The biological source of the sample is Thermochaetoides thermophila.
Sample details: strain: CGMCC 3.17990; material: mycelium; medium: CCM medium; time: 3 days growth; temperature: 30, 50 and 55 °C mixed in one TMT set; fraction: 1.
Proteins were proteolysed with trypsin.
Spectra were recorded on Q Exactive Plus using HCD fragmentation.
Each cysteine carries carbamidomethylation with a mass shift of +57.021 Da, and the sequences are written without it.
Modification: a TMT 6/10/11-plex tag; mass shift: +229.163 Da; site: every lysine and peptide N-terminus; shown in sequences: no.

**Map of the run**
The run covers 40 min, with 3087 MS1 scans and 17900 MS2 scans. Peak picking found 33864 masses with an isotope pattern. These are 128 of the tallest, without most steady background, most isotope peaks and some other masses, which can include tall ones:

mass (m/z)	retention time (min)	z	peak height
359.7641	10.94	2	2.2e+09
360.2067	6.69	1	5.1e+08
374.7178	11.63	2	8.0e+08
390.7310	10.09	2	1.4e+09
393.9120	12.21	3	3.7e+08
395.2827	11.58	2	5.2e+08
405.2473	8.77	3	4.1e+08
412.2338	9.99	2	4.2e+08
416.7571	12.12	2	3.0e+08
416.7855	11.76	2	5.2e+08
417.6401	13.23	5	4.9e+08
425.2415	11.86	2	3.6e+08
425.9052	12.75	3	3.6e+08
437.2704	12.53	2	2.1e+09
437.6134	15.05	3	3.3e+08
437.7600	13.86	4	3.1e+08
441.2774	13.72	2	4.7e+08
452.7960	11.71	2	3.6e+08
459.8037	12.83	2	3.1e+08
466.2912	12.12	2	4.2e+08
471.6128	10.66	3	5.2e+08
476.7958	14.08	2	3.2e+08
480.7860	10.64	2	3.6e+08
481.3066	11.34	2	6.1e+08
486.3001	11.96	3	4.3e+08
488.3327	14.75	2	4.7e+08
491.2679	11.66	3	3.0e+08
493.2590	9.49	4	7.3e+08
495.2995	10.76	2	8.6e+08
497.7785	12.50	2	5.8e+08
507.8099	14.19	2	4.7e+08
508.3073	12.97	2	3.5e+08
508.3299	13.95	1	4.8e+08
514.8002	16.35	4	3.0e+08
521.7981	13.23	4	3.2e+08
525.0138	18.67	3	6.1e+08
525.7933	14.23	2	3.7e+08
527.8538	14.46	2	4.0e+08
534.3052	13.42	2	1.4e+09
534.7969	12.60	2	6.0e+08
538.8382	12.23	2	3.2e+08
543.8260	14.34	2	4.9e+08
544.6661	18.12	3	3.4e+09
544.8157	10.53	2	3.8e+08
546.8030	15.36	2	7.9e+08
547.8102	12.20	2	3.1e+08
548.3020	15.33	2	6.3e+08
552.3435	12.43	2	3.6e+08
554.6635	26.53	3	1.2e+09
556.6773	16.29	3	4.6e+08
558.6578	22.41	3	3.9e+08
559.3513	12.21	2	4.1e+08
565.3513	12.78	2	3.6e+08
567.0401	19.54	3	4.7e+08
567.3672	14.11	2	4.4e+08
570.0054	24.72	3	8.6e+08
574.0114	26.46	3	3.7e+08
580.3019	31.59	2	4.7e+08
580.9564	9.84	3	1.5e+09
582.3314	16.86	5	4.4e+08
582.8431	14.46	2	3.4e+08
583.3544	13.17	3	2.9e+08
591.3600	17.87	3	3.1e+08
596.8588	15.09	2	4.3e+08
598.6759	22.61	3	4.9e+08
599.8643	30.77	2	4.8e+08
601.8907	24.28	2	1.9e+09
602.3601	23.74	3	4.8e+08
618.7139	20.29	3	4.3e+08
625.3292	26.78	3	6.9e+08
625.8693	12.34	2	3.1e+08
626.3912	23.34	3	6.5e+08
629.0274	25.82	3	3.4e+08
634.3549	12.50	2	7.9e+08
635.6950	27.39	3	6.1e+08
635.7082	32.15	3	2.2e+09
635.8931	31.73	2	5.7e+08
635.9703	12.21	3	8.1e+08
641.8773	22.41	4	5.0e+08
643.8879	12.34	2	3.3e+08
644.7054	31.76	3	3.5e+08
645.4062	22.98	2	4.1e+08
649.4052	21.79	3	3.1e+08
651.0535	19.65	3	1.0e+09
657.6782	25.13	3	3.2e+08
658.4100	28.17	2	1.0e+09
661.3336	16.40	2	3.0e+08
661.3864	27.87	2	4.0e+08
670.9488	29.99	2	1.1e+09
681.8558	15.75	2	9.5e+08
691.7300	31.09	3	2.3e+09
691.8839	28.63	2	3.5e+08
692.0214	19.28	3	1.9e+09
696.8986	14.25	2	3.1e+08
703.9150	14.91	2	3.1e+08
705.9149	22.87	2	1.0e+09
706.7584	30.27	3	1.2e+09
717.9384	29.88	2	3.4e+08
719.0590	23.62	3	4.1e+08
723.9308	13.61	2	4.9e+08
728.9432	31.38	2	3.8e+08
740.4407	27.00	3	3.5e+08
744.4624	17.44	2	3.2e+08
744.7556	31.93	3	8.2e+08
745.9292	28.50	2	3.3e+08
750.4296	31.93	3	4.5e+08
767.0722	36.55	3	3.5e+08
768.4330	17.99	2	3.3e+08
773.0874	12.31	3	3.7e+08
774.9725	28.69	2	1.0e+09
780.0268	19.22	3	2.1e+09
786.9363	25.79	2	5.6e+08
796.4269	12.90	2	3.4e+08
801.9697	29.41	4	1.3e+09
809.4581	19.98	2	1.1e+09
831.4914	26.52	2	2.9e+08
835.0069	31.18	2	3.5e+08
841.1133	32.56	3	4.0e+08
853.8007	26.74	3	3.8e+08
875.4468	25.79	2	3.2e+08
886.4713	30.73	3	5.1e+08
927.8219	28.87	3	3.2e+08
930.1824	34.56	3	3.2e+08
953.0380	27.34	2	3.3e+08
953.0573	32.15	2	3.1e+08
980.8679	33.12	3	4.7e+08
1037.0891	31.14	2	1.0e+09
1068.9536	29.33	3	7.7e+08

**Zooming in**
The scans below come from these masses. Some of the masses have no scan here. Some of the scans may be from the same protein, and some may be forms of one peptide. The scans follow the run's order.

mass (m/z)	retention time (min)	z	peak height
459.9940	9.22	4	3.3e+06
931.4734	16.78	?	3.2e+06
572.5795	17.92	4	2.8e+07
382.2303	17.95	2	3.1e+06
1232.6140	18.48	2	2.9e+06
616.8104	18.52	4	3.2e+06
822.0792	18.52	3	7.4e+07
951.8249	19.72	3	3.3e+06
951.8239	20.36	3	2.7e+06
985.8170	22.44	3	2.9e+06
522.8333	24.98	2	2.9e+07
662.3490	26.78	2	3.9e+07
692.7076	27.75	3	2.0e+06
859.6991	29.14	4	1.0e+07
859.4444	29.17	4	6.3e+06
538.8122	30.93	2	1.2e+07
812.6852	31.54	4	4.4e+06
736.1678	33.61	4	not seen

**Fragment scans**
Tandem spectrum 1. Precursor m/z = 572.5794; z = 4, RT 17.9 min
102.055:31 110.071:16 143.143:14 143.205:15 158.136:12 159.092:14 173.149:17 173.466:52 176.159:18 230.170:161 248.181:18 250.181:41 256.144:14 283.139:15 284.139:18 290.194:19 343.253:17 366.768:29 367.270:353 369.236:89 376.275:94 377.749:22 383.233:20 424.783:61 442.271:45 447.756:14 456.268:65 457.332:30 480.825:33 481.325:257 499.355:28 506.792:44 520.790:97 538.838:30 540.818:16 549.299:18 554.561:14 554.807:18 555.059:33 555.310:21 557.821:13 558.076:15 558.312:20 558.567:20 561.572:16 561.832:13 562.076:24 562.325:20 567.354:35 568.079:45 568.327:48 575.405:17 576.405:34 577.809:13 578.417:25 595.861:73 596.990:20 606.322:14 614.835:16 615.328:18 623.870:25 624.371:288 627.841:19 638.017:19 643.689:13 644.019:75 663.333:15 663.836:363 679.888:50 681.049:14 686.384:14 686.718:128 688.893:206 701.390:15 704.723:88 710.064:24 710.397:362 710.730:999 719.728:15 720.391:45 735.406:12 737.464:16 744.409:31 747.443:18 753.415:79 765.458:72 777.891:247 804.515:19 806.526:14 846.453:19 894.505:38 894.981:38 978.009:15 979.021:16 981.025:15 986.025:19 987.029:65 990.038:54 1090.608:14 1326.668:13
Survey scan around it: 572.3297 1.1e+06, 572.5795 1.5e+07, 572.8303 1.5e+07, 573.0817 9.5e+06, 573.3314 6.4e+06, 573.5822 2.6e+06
Leading candidate: LRPWEEGGGDIDKK
Match confidence: 99%
Close rivals: none in contention
Source protein: Endoplasmic reticulum-Golgi intermediate compartment protein (CTHT_0054620, G0SBS5, Chaetomium thermophilum)
Fragment annotation:
mz,ion
663.836,b10++
367.270,y2++
624.371,y8++
481.325,y4++
777.891,b12++
688.893,y9++
230.170,whole tag
520.790,b6++
376.275,y1+
753.415,y10++
595.861,y7++
765.458,b4-NH3+
456.268,b5++
424.783,y3++
679.888,y9-H2O++
568.327,precursor-NH3++++
568.079,precursor-H2O++++
250.181,b2++
894.505,b5-NH3+
894.981,y12++
567.354,y6++
102.055,imm. E
744.409,y10-H2O++
538.838,y5++
499.355,b2+
596.990,y12+++
383.233,b4-NH3++
290.194,b3-NH3++
846.453,y11++
638.017,b13+++
284.139,int(PW)
549.299,b7++
343.253,b1+
447.756,b5-NH3++
159.092,imm. W
256.144,int(PW-CO)
606.322,b9++
1326.668,b10+
577.809,b8++

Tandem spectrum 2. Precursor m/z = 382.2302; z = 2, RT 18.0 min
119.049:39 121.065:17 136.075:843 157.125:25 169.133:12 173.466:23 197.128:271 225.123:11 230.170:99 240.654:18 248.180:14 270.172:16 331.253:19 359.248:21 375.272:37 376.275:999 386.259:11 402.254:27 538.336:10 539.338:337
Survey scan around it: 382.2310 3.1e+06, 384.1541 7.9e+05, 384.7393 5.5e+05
Leading candidate: unidentified

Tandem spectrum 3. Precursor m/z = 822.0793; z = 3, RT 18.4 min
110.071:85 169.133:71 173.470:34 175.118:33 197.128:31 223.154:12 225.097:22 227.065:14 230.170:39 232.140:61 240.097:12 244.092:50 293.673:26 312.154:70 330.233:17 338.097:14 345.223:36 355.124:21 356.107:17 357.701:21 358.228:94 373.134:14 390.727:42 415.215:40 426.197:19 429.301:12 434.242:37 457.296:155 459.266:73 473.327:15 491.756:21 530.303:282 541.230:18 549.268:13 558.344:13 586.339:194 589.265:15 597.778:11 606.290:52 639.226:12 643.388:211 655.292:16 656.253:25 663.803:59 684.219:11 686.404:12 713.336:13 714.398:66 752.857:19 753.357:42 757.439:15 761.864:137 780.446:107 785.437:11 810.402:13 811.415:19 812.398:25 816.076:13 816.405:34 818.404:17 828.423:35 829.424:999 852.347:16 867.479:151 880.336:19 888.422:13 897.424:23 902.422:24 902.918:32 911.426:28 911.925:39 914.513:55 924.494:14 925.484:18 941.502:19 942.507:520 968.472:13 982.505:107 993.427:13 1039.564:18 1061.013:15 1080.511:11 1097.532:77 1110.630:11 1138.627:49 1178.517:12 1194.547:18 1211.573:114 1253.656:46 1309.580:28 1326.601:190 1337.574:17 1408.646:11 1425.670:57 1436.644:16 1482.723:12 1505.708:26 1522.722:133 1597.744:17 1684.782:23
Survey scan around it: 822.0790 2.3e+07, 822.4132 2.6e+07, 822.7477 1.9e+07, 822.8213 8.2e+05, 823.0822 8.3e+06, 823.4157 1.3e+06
Leading candidate: QVEQDLPVDNDDSHIANIGR
Match confidence: 99%
Close rivals: none in contention
Source protein: F-actin-capping protein subunit beta (CTHT_0053450, G0SDY5, Chaetomium thermophilum)
Fragment annotation:
mz,ion
829.424,b5+
942.507,b6+
530.303,y5+
643.388,y6+
586.339,b3+
1326.601,y12+
457.296,b2+
867.479,y8+
761.864,y14++
1522.722,y14+
1211.573,y11+
780.446,y7+
982.505,y9+
358.228,b1+
110.071,imm. H
1097.532,y10+
459.266,y4+
169.133,int(PV-CO)
312.154,int(PVD)
714.398,b4+
232.140,y2+
663.803,y12++
1425.670,y13+
914.513,a6+
606.290,y11++
244.092,int(QD)
1138.627,b8+
1253.656,b9+
753.357,y14-NH3++
390.727,y7++
230.170,whole tag
911.925,b14++ 13C
434.242,y8++
345.223,y3+
816.405,precursor-NH3+++
175.118,y1+
902.918,b14-NH3++
197.128,int(PV)
911.426,b14++
1309.580,y12-NH3+
1505.708,y14-NH3+
812.398,b5-NH3+
656.253,int(PVDNDD)
902.422,b14-H2O++
1684.782,b13+
225.097,int(SH)
491.756,y9++
355.124,int(EQD-H2O)
752.857,y14-H2O++
811.415,b5-H2O+
426.197,int(PVDN)
1039.564,b7+
1194.547,y11-NH3+
925.484,b6-NH3+
330.233,a1+
818.404,y15++
1597.744,b12+
655.292,y12-NH3++
373.134,int(EQD)
924.494,b6-H2O+
558.344,a3+
549.268,y10++
816.076,precursor-H2O+++
713.336,y13++
429.301,a2+
686.404,a4+
1482.723,b11+
1080.511,y10-NH3+
1110.630,a8+
1408.646,y13-NH3+
597.778,y11-NH3++

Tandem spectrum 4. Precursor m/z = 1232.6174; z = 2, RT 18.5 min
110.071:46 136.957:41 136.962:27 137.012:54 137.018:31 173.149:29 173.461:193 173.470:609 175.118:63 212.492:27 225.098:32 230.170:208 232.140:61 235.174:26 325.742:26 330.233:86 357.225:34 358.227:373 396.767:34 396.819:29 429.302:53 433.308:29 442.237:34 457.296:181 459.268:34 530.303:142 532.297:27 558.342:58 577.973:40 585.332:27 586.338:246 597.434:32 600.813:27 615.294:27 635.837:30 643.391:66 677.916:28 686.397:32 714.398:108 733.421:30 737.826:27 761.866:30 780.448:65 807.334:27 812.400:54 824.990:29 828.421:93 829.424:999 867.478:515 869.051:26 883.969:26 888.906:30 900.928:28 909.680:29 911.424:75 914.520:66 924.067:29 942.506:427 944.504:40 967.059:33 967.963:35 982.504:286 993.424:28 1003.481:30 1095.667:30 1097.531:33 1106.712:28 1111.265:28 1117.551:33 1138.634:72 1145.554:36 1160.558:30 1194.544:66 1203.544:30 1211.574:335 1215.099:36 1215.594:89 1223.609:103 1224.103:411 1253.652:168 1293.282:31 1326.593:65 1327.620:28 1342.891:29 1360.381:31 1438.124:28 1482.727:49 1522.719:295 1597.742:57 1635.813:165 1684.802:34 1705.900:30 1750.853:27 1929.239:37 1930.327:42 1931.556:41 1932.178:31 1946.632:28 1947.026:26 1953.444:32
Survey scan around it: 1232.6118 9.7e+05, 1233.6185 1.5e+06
Same neutral mass as scan 3, at another charge and at about the same time. Shared peaks include that scan's y7+, y8+, y9+, y10+, y11+, y12+, y14+ and y14++.
Leading candidate: QVEQDLPVDNDDSHIANIGR
Match confidence: 99%
Close rivals: none in contention
Source protein: F-actin-capping protein subunit beta (CTHT_0053450, G0SDY5, Chaetomium thermophilum)
Fragment annotation:
mz,ion
829.424,b5+
867.478,y8+
942.506,b6+
1224.103,precursor-NH3++
358.227,b1+
1211.574,y11+
1522.719,y14+
982.504,y9+
586.338,b3+
230.170,whole tag
457.296,b2+
1253.652,b9+
1635.813,y15+
530.303,y5+
714.398,b4+
1223.609,precursor-H2O++
330.233,a1+
911.424,b14++
1138.634,b8+
643.391,y6+
1194.544,y11-NH3+
1326.593,y12+
780.448,y7+
175.118,y1+
232.140,y2+
558.342,a3+
1597.742,b12+
812.400,b5-NH3+
429.302,a2+
1482.727,b11+
110.071,imm. H
1145.554,b19++
967.963,b15++
442.237,y4-NH3+
1684.802,b13+
459.268,y4+
1097.531,y10+
225.098,int(SH)
761.866,y14++
1003.481,b16++
1750.853,y16+

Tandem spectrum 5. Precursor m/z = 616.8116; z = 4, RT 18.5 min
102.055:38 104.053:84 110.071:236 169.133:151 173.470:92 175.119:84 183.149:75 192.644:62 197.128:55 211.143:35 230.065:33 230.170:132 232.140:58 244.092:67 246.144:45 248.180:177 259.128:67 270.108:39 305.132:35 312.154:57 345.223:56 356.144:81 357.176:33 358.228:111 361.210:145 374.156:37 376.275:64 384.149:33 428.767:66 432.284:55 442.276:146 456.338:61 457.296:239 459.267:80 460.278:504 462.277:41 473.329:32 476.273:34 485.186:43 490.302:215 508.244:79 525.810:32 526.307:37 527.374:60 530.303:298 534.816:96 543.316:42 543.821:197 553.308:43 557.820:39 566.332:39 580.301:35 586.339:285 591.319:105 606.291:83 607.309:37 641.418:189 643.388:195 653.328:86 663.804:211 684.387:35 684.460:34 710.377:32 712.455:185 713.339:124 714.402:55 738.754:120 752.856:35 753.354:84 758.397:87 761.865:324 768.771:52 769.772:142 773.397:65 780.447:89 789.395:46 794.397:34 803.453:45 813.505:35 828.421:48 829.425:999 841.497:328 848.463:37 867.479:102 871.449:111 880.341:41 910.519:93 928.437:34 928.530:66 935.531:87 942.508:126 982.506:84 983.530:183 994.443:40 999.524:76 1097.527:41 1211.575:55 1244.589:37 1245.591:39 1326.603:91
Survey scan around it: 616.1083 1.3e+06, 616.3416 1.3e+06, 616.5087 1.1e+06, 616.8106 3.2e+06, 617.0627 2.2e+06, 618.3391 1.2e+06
Same neutral mass as scan 3, at another charge and at about the same time. The peaks in common include scan 3's y9+, y10+, y11+, y11++, y12+, y12++, y13++ and y14++.
Leading candidate: QVEQDLPVDNDDSHIANIGR
Match confidence: 99%
Close rivals: none in contention
Source protein: F-actin-capping protein subunit beta (CTHT_0053450, G0SDY5, Chaetomium thermophilum)
Fragment annotation:
mz,ion
829.425,b5+
761.865,y14++
530.303,y5+
586.339,b3+
457.296,b2+
110.071,imm. H
663.804,y12++
643.388,y6+
169.133,int(PV-CO)
230.170,whole tag
942.508,b6+
713.339,y13++
358.228,b1+
867.479,y8+
1326.603,y12+
780.447,y7+
982.506,y9+
753.354,y14-NH3++
175.119,y1+
606.291,y11++
459.267,y4+
508.244,y14+++
183.149,int(LP-CO)
244.092,int(QD)
232.140,y2+
312.154,int(PVD)
345.223,y3+
1211.575,y11+
714.402,b4+
197.128,int(PV)
1097.527,y10+
102.055,imm. E
211.143,int(LP)
752.856,y14-H2O++
357.176,int(VEQ)

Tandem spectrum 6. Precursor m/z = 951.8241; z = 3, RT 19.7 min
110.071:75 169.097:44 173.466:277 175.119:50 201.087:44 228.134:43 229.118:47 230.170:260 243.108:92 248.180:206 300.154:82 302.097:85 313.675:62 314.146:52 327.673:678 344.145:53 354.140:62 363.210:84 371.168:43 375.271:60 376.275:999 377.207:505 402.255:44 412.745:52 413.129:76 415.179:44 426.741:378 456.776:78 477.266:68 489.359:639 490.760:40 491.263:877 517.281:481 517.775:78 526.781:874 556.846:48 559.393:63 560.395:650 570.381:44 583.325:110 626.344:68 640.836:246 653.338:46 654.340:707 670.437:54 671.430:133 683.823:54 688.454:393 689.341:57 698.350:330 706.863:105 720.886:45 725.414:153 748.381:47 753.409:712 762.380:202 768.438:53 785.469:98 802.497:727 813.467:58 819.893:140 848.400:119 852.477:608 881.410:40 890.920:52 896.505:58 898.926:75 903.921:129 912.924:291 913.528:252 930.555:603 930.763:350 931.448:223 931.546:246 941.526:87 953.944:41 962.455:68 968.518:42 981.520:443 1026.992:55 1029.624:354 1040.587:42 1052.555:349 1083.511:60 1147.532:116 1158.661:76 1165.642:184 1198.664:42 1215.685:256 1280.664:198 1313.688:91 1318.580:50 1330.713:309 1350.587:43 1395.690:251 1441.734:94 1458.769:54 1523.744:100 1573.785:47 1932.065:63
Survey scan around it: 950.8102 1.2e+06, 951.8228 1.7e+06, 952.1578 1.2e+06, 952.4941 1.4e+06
Leading candidate: TADHVVEALDDQN[+0.9840]GEVQNQAIK
Match confidence: 99%
Close rivals: none in contention
Source protein: Putative TATA binding protein interacting protein (CTHT_0027780, G0S784, Chaetomium thermophilum)
Fragment annotation:
mz,ion
376.275,y1+
491.263,b7++
526.781,b8++
802.497,y5+
753.409,b5+
654.340,b4+
327.673,b4++
560.395,y3+
489.359,y2+
852.477,b6+
930.555,y6+
377.207,b5++
517.281,b3+
981.520,b7+
688.454,y4+
426.741,b6++
1029.624,y7+
1052.555,b8+
698.350,b11++
1330.713,y10+
912.924,b15++
230.170,whole tag
1215.685,y9+
913.528,y6-NH3+
1395.690,b11+
640.836,b10++
762.380,b12++
1280.664,b10+
1165.642,b9+
725.414,a5+
819.893,b13++
671.430,y4-NH3+
903.921,b15-H2O++
848.400,b14++
1147.532,b19++
583.325,b9++
1523.744,b12+
785.469,y5-NH3+
1441.734,y11-NH3+
243.108,int(QN)
1313.688,y10-NH3+
302.097,int(N[+0.9840]GE)
300.154,int(VEA)
517.775,b8-H2O++
1158.661,y8+
110.071,imm. H
626.344,a4+
962.455,b16++
1083.511,b18++
689.341,b11-H2O++
1458.769,y11+
344.145,int(LDD)
314.146,int(NQA)
229.118,int(VE)
1573.785,y12+
720.886,y11-H2O++
402.255,b2+
201.087,int(EA)
415.179,int(ALDD)
228.134,int(VQ)
371.168,int(QNQ)
1198.664,y9-NH3+
953.944,b16-NH3++

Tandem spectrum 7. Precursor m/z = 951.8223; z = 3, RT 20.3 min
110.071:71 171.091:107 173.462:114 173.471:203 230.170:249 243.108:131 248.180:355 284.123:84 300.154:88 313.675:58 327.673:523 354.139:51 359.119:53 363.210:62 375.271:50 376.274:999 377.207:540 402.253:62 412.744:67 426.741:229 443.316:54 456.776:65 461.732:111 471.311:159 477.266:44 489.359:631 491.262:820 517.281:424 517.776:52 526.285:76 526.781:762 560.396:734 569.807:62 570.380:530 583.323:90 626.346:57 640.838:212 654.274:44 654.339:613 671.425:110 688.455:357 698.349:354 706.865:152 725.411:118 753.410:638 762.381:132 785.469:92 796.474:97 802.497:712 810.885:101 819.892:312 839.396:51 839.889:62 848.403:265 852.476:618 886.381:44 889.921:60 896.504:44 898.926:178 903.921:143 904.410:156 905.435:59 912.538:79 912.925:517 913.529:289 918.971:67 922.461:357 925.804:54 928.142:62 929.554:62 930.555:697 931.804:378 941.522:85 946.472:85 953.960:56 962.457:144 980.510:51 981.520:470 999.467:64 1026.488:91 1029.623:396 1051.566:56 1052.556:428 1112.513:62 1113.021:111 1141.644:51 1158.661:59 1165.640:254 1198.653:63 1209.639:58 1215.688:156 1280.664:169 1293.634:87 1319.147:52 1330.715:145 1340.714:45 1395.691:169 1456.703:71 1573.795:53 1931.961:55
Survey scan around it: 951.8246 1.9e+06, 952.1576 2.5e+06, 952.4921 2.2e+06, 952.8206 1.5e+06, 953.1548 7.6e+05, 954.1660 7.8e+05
The same precursor as scan 6. Shared peaks include that scan's y4+, y5+, y6+, y7+, y8+, y9+, y10+ and y12+.
Leading candidate: TADHVVEALDDQN[+0.9840]GEVQNQAIK
Match confidence: 99%
Close rivals: none in contention
Source protein: Putative TATA binding protein interacting protein (CTHT_0027780, G0S784, Chaetomium thermophilum)
Fragment annotation:
mz,ion
376.274,y1+
491.262,b7++
526.781,b8++
560.396,y3+
802.497,y5+
930.555,y6+
753.410,b5+
489.359,y2+
852.476,b6+
654.339,b4+
377.207,b5++
327.673,b4++
912.925,b15++
981.520,b7+
1052.556,b8+
517.281,b3+
1029.623,y7+
688.455,y4+
698.349,b11++
819.892,b13++
913.529,y6-NH3+
848.403,b14++
1165.640,b9+
230.170,whole tag
426.741,b6++
640.838,b10++
1280.664,b10+
1395.691,b11+
904.410,b15-NH3++
1215.688,y9+
1330.715,y10+
962.457,b16++
903.921,b15-H2O++
762.381,b12++
243.108,int(QN)
725.411,a5+
671.425,y4-NH3+
810.885,b13-H2O++
785.469,y5-NH3+
1026.488,b17++
583.323,b9++
300.154,int(VEA)
110.071,imm. H
1198.653,y9-NH3+
402.253,b2+
839.889,b14-NH3++
1158.661,y8+
626.346,a4+
359.119,int(DDQ)
1573.795,y12+
517.776,b8-H2O++
1141.644,y8-NH3+
839.396,b14-H2O++

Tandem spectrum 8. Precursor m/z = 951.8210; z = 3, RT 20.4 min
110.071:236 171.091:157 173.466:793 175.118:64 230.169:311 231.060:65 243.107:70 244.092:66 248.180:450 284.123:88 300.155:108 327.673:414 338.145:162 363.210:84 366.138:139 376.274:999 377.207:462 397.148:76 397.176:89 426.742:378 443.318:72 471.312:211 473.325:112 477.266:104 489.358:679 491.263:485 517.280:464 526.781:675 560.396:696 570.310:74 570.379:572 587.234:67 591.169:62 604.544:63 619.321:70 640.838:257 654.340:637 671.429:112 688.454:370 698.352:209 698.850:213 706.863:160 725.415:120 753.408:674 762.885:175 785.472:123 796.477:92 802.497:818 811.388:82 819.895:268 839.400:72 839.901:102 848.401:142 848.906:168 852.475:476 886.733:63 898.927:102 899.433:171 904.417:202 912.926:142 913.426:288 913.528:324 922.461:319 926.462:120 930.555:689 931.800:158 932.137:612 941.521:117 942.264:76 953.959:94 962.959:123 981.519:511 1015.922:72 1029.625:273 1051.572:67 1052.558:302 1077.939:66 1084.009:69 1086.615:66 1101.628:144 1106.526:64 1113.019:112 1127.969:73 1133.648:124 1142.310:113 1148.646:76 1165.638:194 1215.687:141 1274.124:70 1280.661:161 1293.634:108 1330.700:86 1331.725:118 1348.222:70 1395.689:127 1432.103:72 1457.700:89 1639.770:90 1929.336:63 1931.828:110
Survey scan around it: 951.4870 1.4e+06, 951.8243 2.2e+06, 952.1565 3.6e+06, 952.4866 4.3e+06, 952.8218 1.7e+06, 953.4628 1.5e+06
The same precursor as scan 7 and at about the same time. The peaks in common include that scan's y1+, y2+, y3+, y4+, y5+, y6+, y7+ and y9+.
Leading candidate: TADHVVEALDDQN[+0.9840]GEVQNQAIK
Match confidence: 95%
Close rivals: TADHVVEALDDQ[+0.9840]NGEVQNQAIK - 5%
These differ only in where the modification sits.
Source protein: Putative TATA binding protein interacting protein (CTHT_0027780, G0S784, Chaetomium thermophilum)
Fragment annotation under the best match:
mz,ion
376.274,y1+
802.497,y5+
560.396,y3+
930.555,y6+
489.358,y2+
526.781,b8++
753.408,b5+
654.340,b4+
981.519,b7+
491.263,b7++
852.475,b6+
517.280,b3+
377.207,b5++
327.673,b4++
426.742,b6++
688.454,y4+
913.528,y6-NH3+
230.169,whole tag
1052.558,b8+
913.426,b15++ 13C
1029.625,y7+
819.895,b13++
640.838,b10++
110.071,imm. H
698.850,b11++ 13C
698.352,b11++
904.417,b15-NH3++
1165.638,b9+
848.906,b14++ 13C
1280.661,b10+
848.401,b14++
912.926,b15++
1215.687,y9+
1395.689,b11+
785.472,y5-NH3+
725.415,a5+
671.429,y4-NH3+
300.155,int(VEA)
839.901,b14-H2O++ 13C
839.400,b14-H2O++
243.107,int(QN)
244.092,int(DQ)
231.060,int(DD)

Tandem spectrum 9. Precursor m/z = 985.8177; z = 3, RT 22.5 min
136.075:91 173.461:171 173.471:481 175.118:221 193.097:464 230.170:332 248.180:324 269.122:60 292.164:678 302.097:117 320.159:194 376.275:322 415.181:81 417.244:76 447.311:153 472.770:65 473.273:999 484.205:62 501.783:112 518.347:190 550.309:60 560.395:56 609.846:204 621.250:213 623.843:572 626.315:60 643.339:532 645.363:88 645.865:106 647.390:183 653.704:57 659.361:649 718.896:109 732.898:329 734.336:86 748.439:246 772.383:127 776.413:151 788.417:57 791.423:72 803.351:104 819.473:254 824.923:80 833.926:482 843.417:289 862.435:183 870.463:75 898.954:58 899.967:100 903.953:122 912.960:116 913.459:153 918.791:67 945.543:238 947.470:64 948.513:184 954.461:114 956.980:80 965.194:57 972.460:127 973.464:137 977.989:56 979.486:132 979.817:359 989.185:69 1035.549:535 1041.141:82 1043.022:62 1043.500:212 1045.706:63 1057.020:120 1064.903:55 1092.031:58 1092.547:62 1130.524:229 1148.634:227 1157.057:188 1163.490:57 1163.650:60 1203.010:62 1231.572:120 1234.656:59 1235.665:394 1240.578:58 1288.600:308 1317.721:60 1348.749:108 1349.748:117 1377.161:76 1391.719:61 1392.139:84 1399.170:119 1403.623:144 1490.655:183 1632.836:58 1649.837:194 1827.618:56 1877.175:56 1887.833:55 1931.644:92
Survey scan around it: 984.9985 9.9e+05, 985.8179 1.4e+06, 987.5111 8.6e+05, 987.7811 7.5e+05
Leading candidate: NKEDGPFAFSDGTSAEAEPELER at M+1
Match confidence: 99%
Close rivals: none in contention
Source protein: Mitochondrial GTPase 2-like protein (CTHT_0030040, G0S8I8, Chaetomium thermophilum)
Fragment annotation:
mz,ion
473.273,b4++
659.361,b8++
623.843,b7++
643.339,y5+
833.926,b11++
979.817,precursor-H2O+++ 13C
230.170,whole tag
732.898,b9++
1288.600,y12+
843.417,y7+
945.543,b4+
1130.524,y10+
175.118,y1+
1043.500,y9+
1490.655,y14+
862.435,b12++
913.459,b13++ 13C
776.413,b10++
1403.623,y13+
973.464,y8+ 13C
979.486,precursor-H2O+++
772.383,y6+
972.460,y8+
903.953,b13-H2O++
1231.572,y11+
302.097,int(EDG)
912.960,b13++
501.783,b5++
824.923,b11-H2O++
417.244,y3+
947.470,b14-H2O++
550.309,b6++
626.315,y5-NH3+
1317.721,b8+
1092.031,b17++

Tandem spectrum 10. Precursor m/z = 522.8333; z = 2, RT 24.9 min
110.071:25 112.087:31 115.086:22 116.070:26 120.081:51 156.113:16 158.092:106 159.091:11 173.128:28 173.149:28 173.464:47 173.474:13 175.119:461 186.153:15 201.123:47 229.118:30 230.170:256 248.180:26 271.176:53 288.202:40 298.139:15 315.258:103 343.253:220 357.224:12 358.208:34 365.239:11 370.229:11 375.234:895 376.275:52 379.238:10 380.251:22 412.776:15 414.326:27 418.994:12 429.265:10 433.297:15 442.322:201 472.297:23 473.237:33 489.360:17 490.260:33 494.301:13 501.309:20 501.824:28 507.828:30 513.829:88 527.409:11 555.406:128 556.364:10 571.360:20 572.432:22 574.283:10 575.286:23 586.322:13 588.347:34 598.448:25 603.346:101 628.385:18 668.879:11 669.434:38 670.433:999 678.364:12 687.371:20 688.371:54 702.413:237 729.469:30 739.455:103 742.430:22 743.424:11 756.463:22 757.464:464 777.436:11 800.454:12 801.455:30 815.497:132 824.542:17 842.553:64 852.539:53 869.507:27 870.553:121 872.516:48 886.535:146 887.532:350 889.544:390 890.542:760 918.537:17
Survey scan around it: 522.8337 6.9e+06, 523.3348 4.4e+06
Leading candidate: LVLDSLR
Match confidence: 99%
Close rivals: none in contention
Source protein: asparaginase (CTHT_0061320, G0SFA1, Chaetomium thermophilum)
Fragment annotation:
mz,ion
670.433,b4+
375.234,y3+
757.464,b5+
175.119,y1+
230.170,whole tag
702.413,y6+
343.253,b1+
442.322,b2+
555.406,b3+
870.553,b6+
158.092,y1-NH3+
315.258,a1+
739.455,b5-H2O+
603.346,y5+
513.829,precursor-H2O++
842.553,a6+
271.176,y2-NH3+
852.539,b6-H2O+
201.123,int(SL)
288.202,y2+
358.208,y3-NH3+
490.260,y4+
473.237,y4-NH3+
112.087,imm. R-NH3
729.469,a5+
229.118,int(LD)
173.128,int(SL-CO)
414.326,a2+
586.322,y5-NH3+
357.224,y3-H2O+
527.409,a3+

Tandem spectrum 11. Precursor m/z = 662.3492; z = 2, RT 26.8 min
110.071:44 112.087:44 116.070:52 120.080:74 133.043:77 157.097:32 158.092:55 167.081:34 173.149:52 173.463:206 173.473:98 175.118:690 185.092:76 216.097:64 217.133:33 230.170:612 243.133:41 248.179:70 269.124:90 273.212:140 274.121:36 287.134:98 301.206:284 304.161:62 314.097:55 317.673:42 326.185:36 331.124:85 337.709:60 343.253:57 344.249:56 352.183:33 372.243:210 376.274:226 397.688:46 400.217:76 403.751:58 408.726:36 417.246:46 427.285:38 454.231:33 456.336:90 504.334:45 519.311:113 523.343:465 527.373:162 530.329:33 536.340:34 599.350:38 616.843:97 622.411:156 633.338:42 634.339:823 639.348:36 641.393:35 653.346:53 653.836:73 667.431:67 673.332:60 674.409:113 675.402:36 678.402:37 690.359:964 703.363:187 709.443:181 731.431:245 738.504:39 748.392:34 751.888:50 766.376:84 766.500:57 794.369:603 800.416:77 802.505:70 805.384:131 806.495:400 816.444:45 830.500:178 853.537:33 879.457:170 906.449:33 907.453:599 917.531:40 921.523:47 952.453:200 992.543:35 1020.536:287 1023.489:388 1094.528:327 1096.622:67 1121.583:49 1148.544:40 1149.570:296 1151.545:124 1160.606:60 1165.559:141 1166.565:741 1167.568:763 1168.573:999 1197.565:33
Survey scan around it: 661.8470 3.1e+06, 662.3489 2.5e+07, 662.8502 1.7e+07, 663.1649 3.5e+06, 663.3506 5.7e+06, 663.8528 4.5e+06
Leading candidate: AAFDCLLER
Match confidence: 99%
Close rivals: none in contention
Source protein: Putative TATA binding protein interacting protein (CTHT_0027780, G0S784, Chaetomium thermophilum)
Fragment annotation:
mz,ion
690.359,y5+
634.339,b4+
175.118,y1+
230.170,whole tag
794.369,b5+
907.453,b6+
1023.489,y8+
1149.570,b8+
1020.536,b7+
301.206,b1+
372.243,b2+
952.453,y7+
879.457,a6+
273.212,a1+
805.384,y6+
519.311,b3+
287.134,y2-NH3+
766.376,a5+
133.043,imm. C(cam)
400.217,y3-NH3+
120.080,imm. F
653.836,precursor-NH3++
304.161,y2+
673.332,y5-NH3+
344.249,a2+
158.092,y1-NH3+
653.346,precursor-H2O++
1121.583,a8+
417.246,y3+
112.087,imm. R-NH3
243.133,int(LE)
274.121,int(CL)
992.543,a7+
530.329,y4+

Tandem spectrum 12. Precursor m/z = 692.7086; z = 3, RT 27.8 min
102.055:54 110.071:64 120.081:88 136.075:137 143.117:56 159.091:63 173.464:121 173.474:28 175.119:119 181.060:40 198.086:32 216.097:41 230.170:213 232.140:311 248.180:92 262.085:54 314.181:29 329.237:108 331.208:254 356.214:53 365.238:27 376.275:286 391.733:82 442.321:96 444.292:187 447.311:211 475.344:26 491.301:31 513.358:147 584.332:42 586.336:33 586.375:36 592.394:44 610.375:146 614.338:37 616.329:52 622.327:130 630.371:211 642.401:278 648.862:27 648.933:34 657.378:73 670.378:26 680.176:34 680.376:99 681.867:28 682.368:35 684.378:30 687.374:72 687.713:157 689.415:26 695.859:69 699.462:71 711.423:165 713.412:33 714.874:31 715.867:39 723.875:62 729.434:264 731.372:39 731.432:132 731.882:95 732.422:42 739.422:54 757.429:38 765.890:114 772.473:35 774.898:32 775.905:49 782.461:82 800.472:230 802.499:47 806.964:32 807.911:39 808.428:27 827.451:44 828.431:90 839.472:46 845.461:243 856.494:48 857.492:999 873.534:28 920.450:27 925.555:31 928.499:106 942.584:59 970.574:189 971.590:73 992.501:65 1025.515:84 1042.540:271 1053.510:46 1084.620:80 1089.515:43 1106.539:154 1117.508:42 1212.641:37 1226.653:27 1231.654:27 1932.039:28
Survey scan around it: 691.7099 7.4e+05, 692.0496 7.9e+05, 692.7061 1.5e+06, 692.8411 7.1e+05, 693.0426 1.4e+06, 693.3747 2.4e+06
Leading candidate: VLAESAGINM[+15.9949]NTWIVGR
Match confidence: 99%
Close rivals: none in contention
Source protein: Large ribosomal subunit protein mL46 (CTHT_0026130, G0S6B2, Chaetomium thermophilum)
Fragment annotation:
mz,ion
857.492,b7+
232.140,y2+
642.401,b4+
1042.540,y9-CH4SO+
729.434,b5+
331.208,y3+
845.461,y7+
800.472,b6+
230.170,whole tag
630.371,y5+
970.574,b8+
444.292,y4+
711.423,b5-H2O+
1106.539,y9+
513.358,b3+
175.119,y1+
329.237,b1+
928.499,y8-CH4SO+
442.321,b2+
828.431,y7-NH3+
782.461,b6-H2O+
1084.620,b9+
992.501,y8+
159.091,imm. W
942.584,a8+
102.055,imm. E
262.085,int(NM[+15.9949])
827.451,y7-H2O+
1089.515,y9-NH3+
216.097,int(NT)
1212.641,y11-CH4SO+
772.473,a6+
713.412,y6-H2O+
198.086,int(NT-H2O)
314.181,y3-NH3+
1231.654,b10+

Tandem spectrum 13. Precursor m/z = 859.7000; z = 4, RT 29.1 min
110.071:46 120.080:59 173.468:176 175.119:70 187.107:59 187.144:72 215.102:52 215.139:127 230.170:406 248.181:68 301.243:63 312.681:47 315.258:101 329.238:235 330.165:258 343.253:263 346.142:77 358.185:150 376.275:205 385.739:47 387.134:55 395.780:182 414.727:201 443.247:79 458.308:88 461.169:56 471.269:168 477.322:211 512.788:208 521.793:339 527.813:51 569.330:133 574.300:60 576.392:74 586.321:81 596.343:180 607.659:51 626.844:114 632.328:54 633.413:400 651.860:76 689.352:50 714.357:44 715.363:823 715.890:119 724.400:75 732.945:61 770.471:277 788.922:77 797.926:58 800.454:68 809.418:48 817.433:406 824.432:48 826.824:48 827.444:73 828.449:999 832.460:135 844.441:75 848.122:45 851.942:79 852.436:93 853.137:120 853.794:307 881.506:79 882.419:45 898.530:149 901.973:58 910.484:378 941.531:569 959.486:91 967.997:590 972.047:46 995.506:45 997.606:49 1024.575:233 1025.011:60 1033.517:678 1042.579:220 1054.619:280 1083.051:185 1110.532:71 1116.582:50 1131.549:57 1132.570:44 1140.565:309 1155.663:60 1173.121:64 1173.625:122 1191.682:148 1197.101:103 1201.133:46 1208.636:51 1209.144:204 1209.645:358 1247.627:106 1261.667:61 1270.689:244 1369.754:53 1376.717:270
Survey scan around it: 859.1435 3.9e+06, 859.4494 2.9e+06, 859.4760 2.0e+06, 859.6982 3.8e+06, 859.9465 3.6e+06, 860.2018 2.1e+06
Leading candidate: VPCELLTLDVMDVSGEQQHGVQHGVTK at M+1
Match confidence: 99%
Close rivals: none in contention
Source protein: Endoplasmic reticulum-Golgi intermediate compartment protein (CTHT_0054620, G0SBS5, Chaetomium thermophilum)
Fragment annotation:
mz,ion
828.449,b5+
715.363,b4+
1033.517,y17++
967.997,y16++
941.531,b6+
817.433,y13++
230.170,whole tag
633.413,y4+
910.484,y15++
1140.565,y19++
1054.619,y8+
770.471,y5+
330.165,int(TLD)
1270.689,b9+
329.238,b1+
1024.575,b7-H2O+
1042.579,b7+
477.322,y2+
376.275,y1+
1083.051,y18++
596.343,y9++
898.530,y6+
1191.682,y9+
215.139,int(LT)
715.890,y11-NH3++
1247.627,y21++
1197.101,y20++
852.436,y14-NH3++
959.486,y16-NH3++
586.321,b3+
443.247,int(LTLD)
851.942,y14-H2O++
881.506,y6-NH3+
788.922,y12++
346.142,int(DVM)
651.860,y10-NH3++
724.400,y11++
576.392,y3+
187.144,int(LT-CO)
800.454,a5+
301.243,a1+
574.300,y14+++
1025.011,y17-NH3++
1155.663,b8+
187.107,int(VS)
901.973,y15-NH3++
1131.549,y19-H2O++
461.169,int(DVMD)
387.134,int(PCE)
1369.754,b10+
215.102,int(DV)
527.813,y8++
689.352,y17+++
997.606,y7+
385.739,y5++
110.071,imm. H

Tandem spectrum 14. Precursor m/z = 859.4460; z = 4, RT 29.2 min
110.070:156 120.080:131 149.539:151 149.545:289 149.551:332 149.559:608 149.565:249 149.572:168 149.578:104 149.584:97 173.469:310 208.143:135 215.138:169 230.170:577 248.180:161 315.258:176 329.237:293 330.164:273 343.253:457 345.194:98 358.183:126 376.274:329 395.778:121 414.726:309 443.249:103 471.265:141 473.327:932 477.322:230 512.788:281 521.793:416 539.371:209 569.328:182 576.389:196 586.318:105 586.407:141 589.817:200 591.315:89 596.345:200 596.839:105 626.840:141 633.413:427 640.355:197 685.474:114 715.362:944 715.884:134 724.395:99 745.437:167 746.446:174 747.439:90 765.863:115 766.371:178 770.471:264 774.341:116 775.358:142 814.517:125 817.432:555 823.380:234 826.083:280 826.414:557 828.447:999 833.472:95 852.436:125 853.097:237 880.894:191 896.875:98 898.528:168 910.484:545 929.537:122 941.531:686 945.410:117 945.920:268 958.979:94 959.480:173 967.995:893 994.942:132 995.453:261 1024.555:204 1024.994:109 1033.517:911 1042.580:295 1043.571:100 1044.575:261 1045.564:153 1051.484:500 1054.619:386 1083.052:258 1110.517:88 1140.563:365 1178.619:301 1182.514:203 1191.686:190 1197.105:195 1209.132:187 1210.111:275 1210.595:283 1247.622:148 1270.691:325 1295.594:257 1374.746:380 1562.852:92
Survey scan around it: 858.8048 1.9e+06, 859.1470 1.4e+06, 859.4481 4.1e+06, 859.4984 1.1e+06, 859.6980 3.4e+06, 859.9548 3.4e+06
Leading candidate: VPCELLTLDVMDVSGEQQHGVQHGVTK
Match confidence: 99%
Close rivals: none in contention
Source protein: Endoplasmic reticulum-Golgi intermediate compartment protein (CTHT_0054620, G0SBS5, Chaetomium thermophilum)
Fragment annotation:
mz,ion
828.447,b5+
715.362,b4+
1033.517,y17++
967.995,y16++
941.531,b6+
230.170,whole tag
817.432,y13++
910.484,y15++
633.413,y4+
1054.619,y8+
1140.563,y19++
376.274,y1+
1270.691,b9+
1042.580,b7+
329.237,b1+
1210.595,b20-H2O++
330.164,int(TLD)
770.471,y5+
1083.052,y18++
477.322,y2+
596.345,y9++
576.389,y3+
1197.105,y20++
1191.686,y9+
959.480,y16-NH3++
215.138,int(LT)
898.528,y6+
110.070,imm. H
1247.622,y21++
715.884,y11-NH3++
852.436,y14-NH3++
1024.994,y17-NH3++
586.318,b3+
443.249,int(LTLD)
724.395,y11++

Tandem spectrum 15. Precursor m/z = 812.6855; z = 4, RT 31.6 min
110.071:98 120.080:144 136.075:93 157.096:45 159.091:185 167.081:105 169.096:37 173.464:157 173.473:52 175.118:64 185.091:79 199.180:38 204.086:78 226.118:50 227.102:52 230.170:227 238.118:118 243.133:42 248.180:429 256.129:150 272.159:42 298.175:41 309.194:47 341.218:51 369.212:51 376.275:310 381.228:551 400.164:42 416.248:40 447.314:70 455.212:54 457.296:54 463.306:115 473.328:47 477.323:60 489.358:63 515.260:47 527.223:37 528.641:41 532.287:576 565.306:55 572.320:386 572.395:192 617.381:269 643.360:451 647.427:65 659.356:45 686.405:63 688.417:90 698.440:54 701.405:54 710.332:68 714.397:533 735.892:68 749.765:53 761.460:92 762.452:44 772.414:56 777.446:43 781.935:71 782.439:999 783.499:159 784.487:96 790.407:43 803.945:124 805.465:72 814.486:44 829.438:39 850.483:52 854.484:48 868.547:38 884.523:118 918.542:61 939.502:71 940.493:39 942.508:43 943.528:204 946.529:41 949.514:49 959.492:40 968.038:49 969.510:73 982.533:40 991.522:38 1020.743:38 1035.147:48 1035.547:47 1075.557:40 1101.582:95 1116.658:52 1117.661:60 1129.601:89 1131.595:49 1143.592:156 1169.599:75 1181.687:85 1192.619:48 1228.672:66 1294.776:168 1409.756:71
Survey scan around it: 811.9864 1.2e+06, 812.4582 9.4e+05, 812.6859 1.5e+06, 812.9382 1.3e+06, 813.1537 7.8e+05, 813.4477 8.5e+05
Leading candidate: none found

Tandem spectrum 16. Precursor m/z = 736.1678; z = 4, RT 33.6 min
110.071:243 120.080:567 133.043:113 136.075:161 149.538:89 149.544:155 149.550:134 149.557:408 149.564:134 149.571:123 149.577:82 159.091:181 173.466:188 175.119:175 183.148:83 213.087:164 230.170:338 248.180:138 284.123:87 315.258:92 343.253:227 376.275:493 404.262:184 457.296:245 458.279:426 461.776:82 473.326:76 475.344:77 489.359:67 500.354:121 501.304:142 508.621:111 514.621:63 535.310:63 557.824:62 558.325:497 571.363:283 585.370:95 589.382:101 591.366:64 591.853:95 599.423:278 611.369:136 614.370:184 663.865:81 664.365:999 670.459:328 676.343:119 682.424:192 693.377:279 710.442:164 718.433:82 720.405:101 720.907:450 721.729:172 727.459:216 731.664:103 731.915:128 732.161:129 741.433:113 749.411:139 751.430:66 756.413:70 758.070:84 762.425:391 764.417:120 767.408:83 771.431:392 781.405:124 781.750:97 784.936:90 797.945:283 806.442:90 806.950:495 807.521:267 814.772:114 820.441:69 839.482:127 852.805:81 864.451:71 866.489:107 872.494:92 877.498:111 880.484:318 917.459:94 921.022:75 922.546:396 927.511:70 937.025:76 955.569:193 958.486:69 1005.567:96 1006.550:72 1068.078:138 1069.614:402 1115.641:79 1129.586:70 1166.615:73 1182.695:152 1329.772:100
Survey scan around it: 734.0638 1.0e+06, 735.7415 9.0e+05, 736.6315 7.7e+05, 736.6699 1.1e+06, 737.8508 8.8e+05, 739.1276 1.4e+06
Leading candidate: KSPTENPDITAFLFDHAVLLVR
Match confidence: 99%
Close rivals: none in contention
Source protein: RHO1 GDP-GTP exchange protein 1-like protein (CTHT_0008080, G0RZY6, Chaetomium thermophilum)
Fragment annotation:
mz,ion
664.365,b8++
120.080,imm. F
558.325,b6++
806.950,b11++
720.907,b9++
1069.614,y9+
922.546,y8+
771.431,b10++
762.425,b10-H2O++
230.170,whole tag
670.459,y6+
880.484,b12++
797.945,b11-H2O++
599.423,y5+
807.521,y7+
110.071,imm. H
404.262,y7++
175.119,y1+
213.087,int(PD)
1182.695,y10+
501.304,b5++
1068.078,b15++
732.161,precursor-NH3++++ 13C
731.915,precursor-NH3++++
500.354,y4+
814.772,b18+++
731.664,precursor-H2O++++
1329.772,y11+
781.750,b17+++
591.853,y10++
758.070,b16+++
461.776,y8++
1115.641,b6+
937.025,b13++
751.430,y13++
535.310,y9++
Apparently also in the isolation window: NIPGVETCPVDALNLLQLAPGGHLGR, charge 4, m/z 735.90; its peaks: b2+ 457.296, b4+ 611.369, y7+ 693.377, b5+ 710.442, y8+ 764.417, b6+ 839.482, y9+ 877.498

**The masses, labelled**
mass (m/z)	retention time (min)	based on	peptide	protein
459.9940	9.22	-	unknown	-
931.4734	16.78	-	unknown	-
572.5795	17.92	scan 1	LRPWEEGGGDIDKK	Endoplasmic reticulum-Golgi intermediate compartment protein (G0SBS5)
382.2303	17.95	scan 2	unknown	-
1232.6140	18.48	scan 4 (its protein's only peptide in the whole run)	QVEQDLPVDNDDSHIANIGR	F-actin-capping protein subunit beta (G0SDY5) (rests on one peptide)
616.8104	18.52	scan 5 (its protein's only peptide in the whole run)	QVEQDLPVDNDDSHIANIGR	F-actin-capping protein subunit beta (G0SDY5) (rests on one peptide)
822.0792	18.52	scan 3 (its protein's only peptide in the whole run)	QVEQDLPVDNDDSHIANIGR	F-actin-capping protein subunit beta (G0SDY5) (rests on one peptide)
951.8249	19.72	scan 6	TADHVVEALDDQN[+0.9840]GEVQNQAIK	Putative TATA binding protein interacting protein (G0S784)
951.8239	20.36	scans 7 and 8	TADHVVEALDDQN[+0.9840]GEVQNQAIK	Putative TATA binding protein interacting protein (G0S784)
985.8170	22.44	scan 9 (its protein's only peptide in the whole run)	NKEDGPFAFSDGTSAEAEPELER at M+1	Mitochondrial GTPase 2-like protein (G0S8I8) (rests on one peptide)
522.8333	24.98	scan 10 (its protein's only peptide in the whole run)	LVLDSLR	asparaginase (G0SFA1) (rests on one peptide)
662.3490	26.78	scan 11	AAFDCLLER	Putative TATA binding protein interacting protein (G0S784)
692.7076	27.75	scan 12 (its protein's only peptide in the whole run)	VLAESAGINM[+15.9949]NTWIVGR	Large ribosomal subunit protein mL46 (G0S6B2) (rests on one peptide)
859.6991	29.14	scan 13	VPCELLTLDVMDVSGEQQHGVQHGVTK at M+1	Endoplasmic reticulum-Golgi intermediate compartment protein (G0SBS5)
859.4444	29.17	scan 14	VPCELLTLDVMDVSGEQQHGVQHGVTK	Endoplasmic reticulum-Golgi intermediate compartment protein (G0SBS5)
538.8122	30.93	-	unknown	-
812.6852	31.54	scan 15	unknown	-
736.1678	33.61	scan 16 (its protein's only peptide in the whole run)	KSPTENPDITAFLFDHAVLLVR	RHO1 GDP-GTP exchange protein 1-like protein (G0RZY6) (rests on one peptide)

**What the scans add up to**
- Scans 1, 13 and 14: 2 peptides of Endoplasmic reticulum-Golgi intermediate compartment protein (CTHT_0054620, G0SBS5, Chaetomium thermophilum). These scans cover residues 79-105 and 108-121 of its 436 residues.
- Scans 6, 7, 8 and 11: 2 peptides of Putative TATA binding protein interacting protein (CTHT_0027780, G0S784, Chaetomium thermophilum). These scans cover residues 58-79 and 733-741 of its 1353 residues.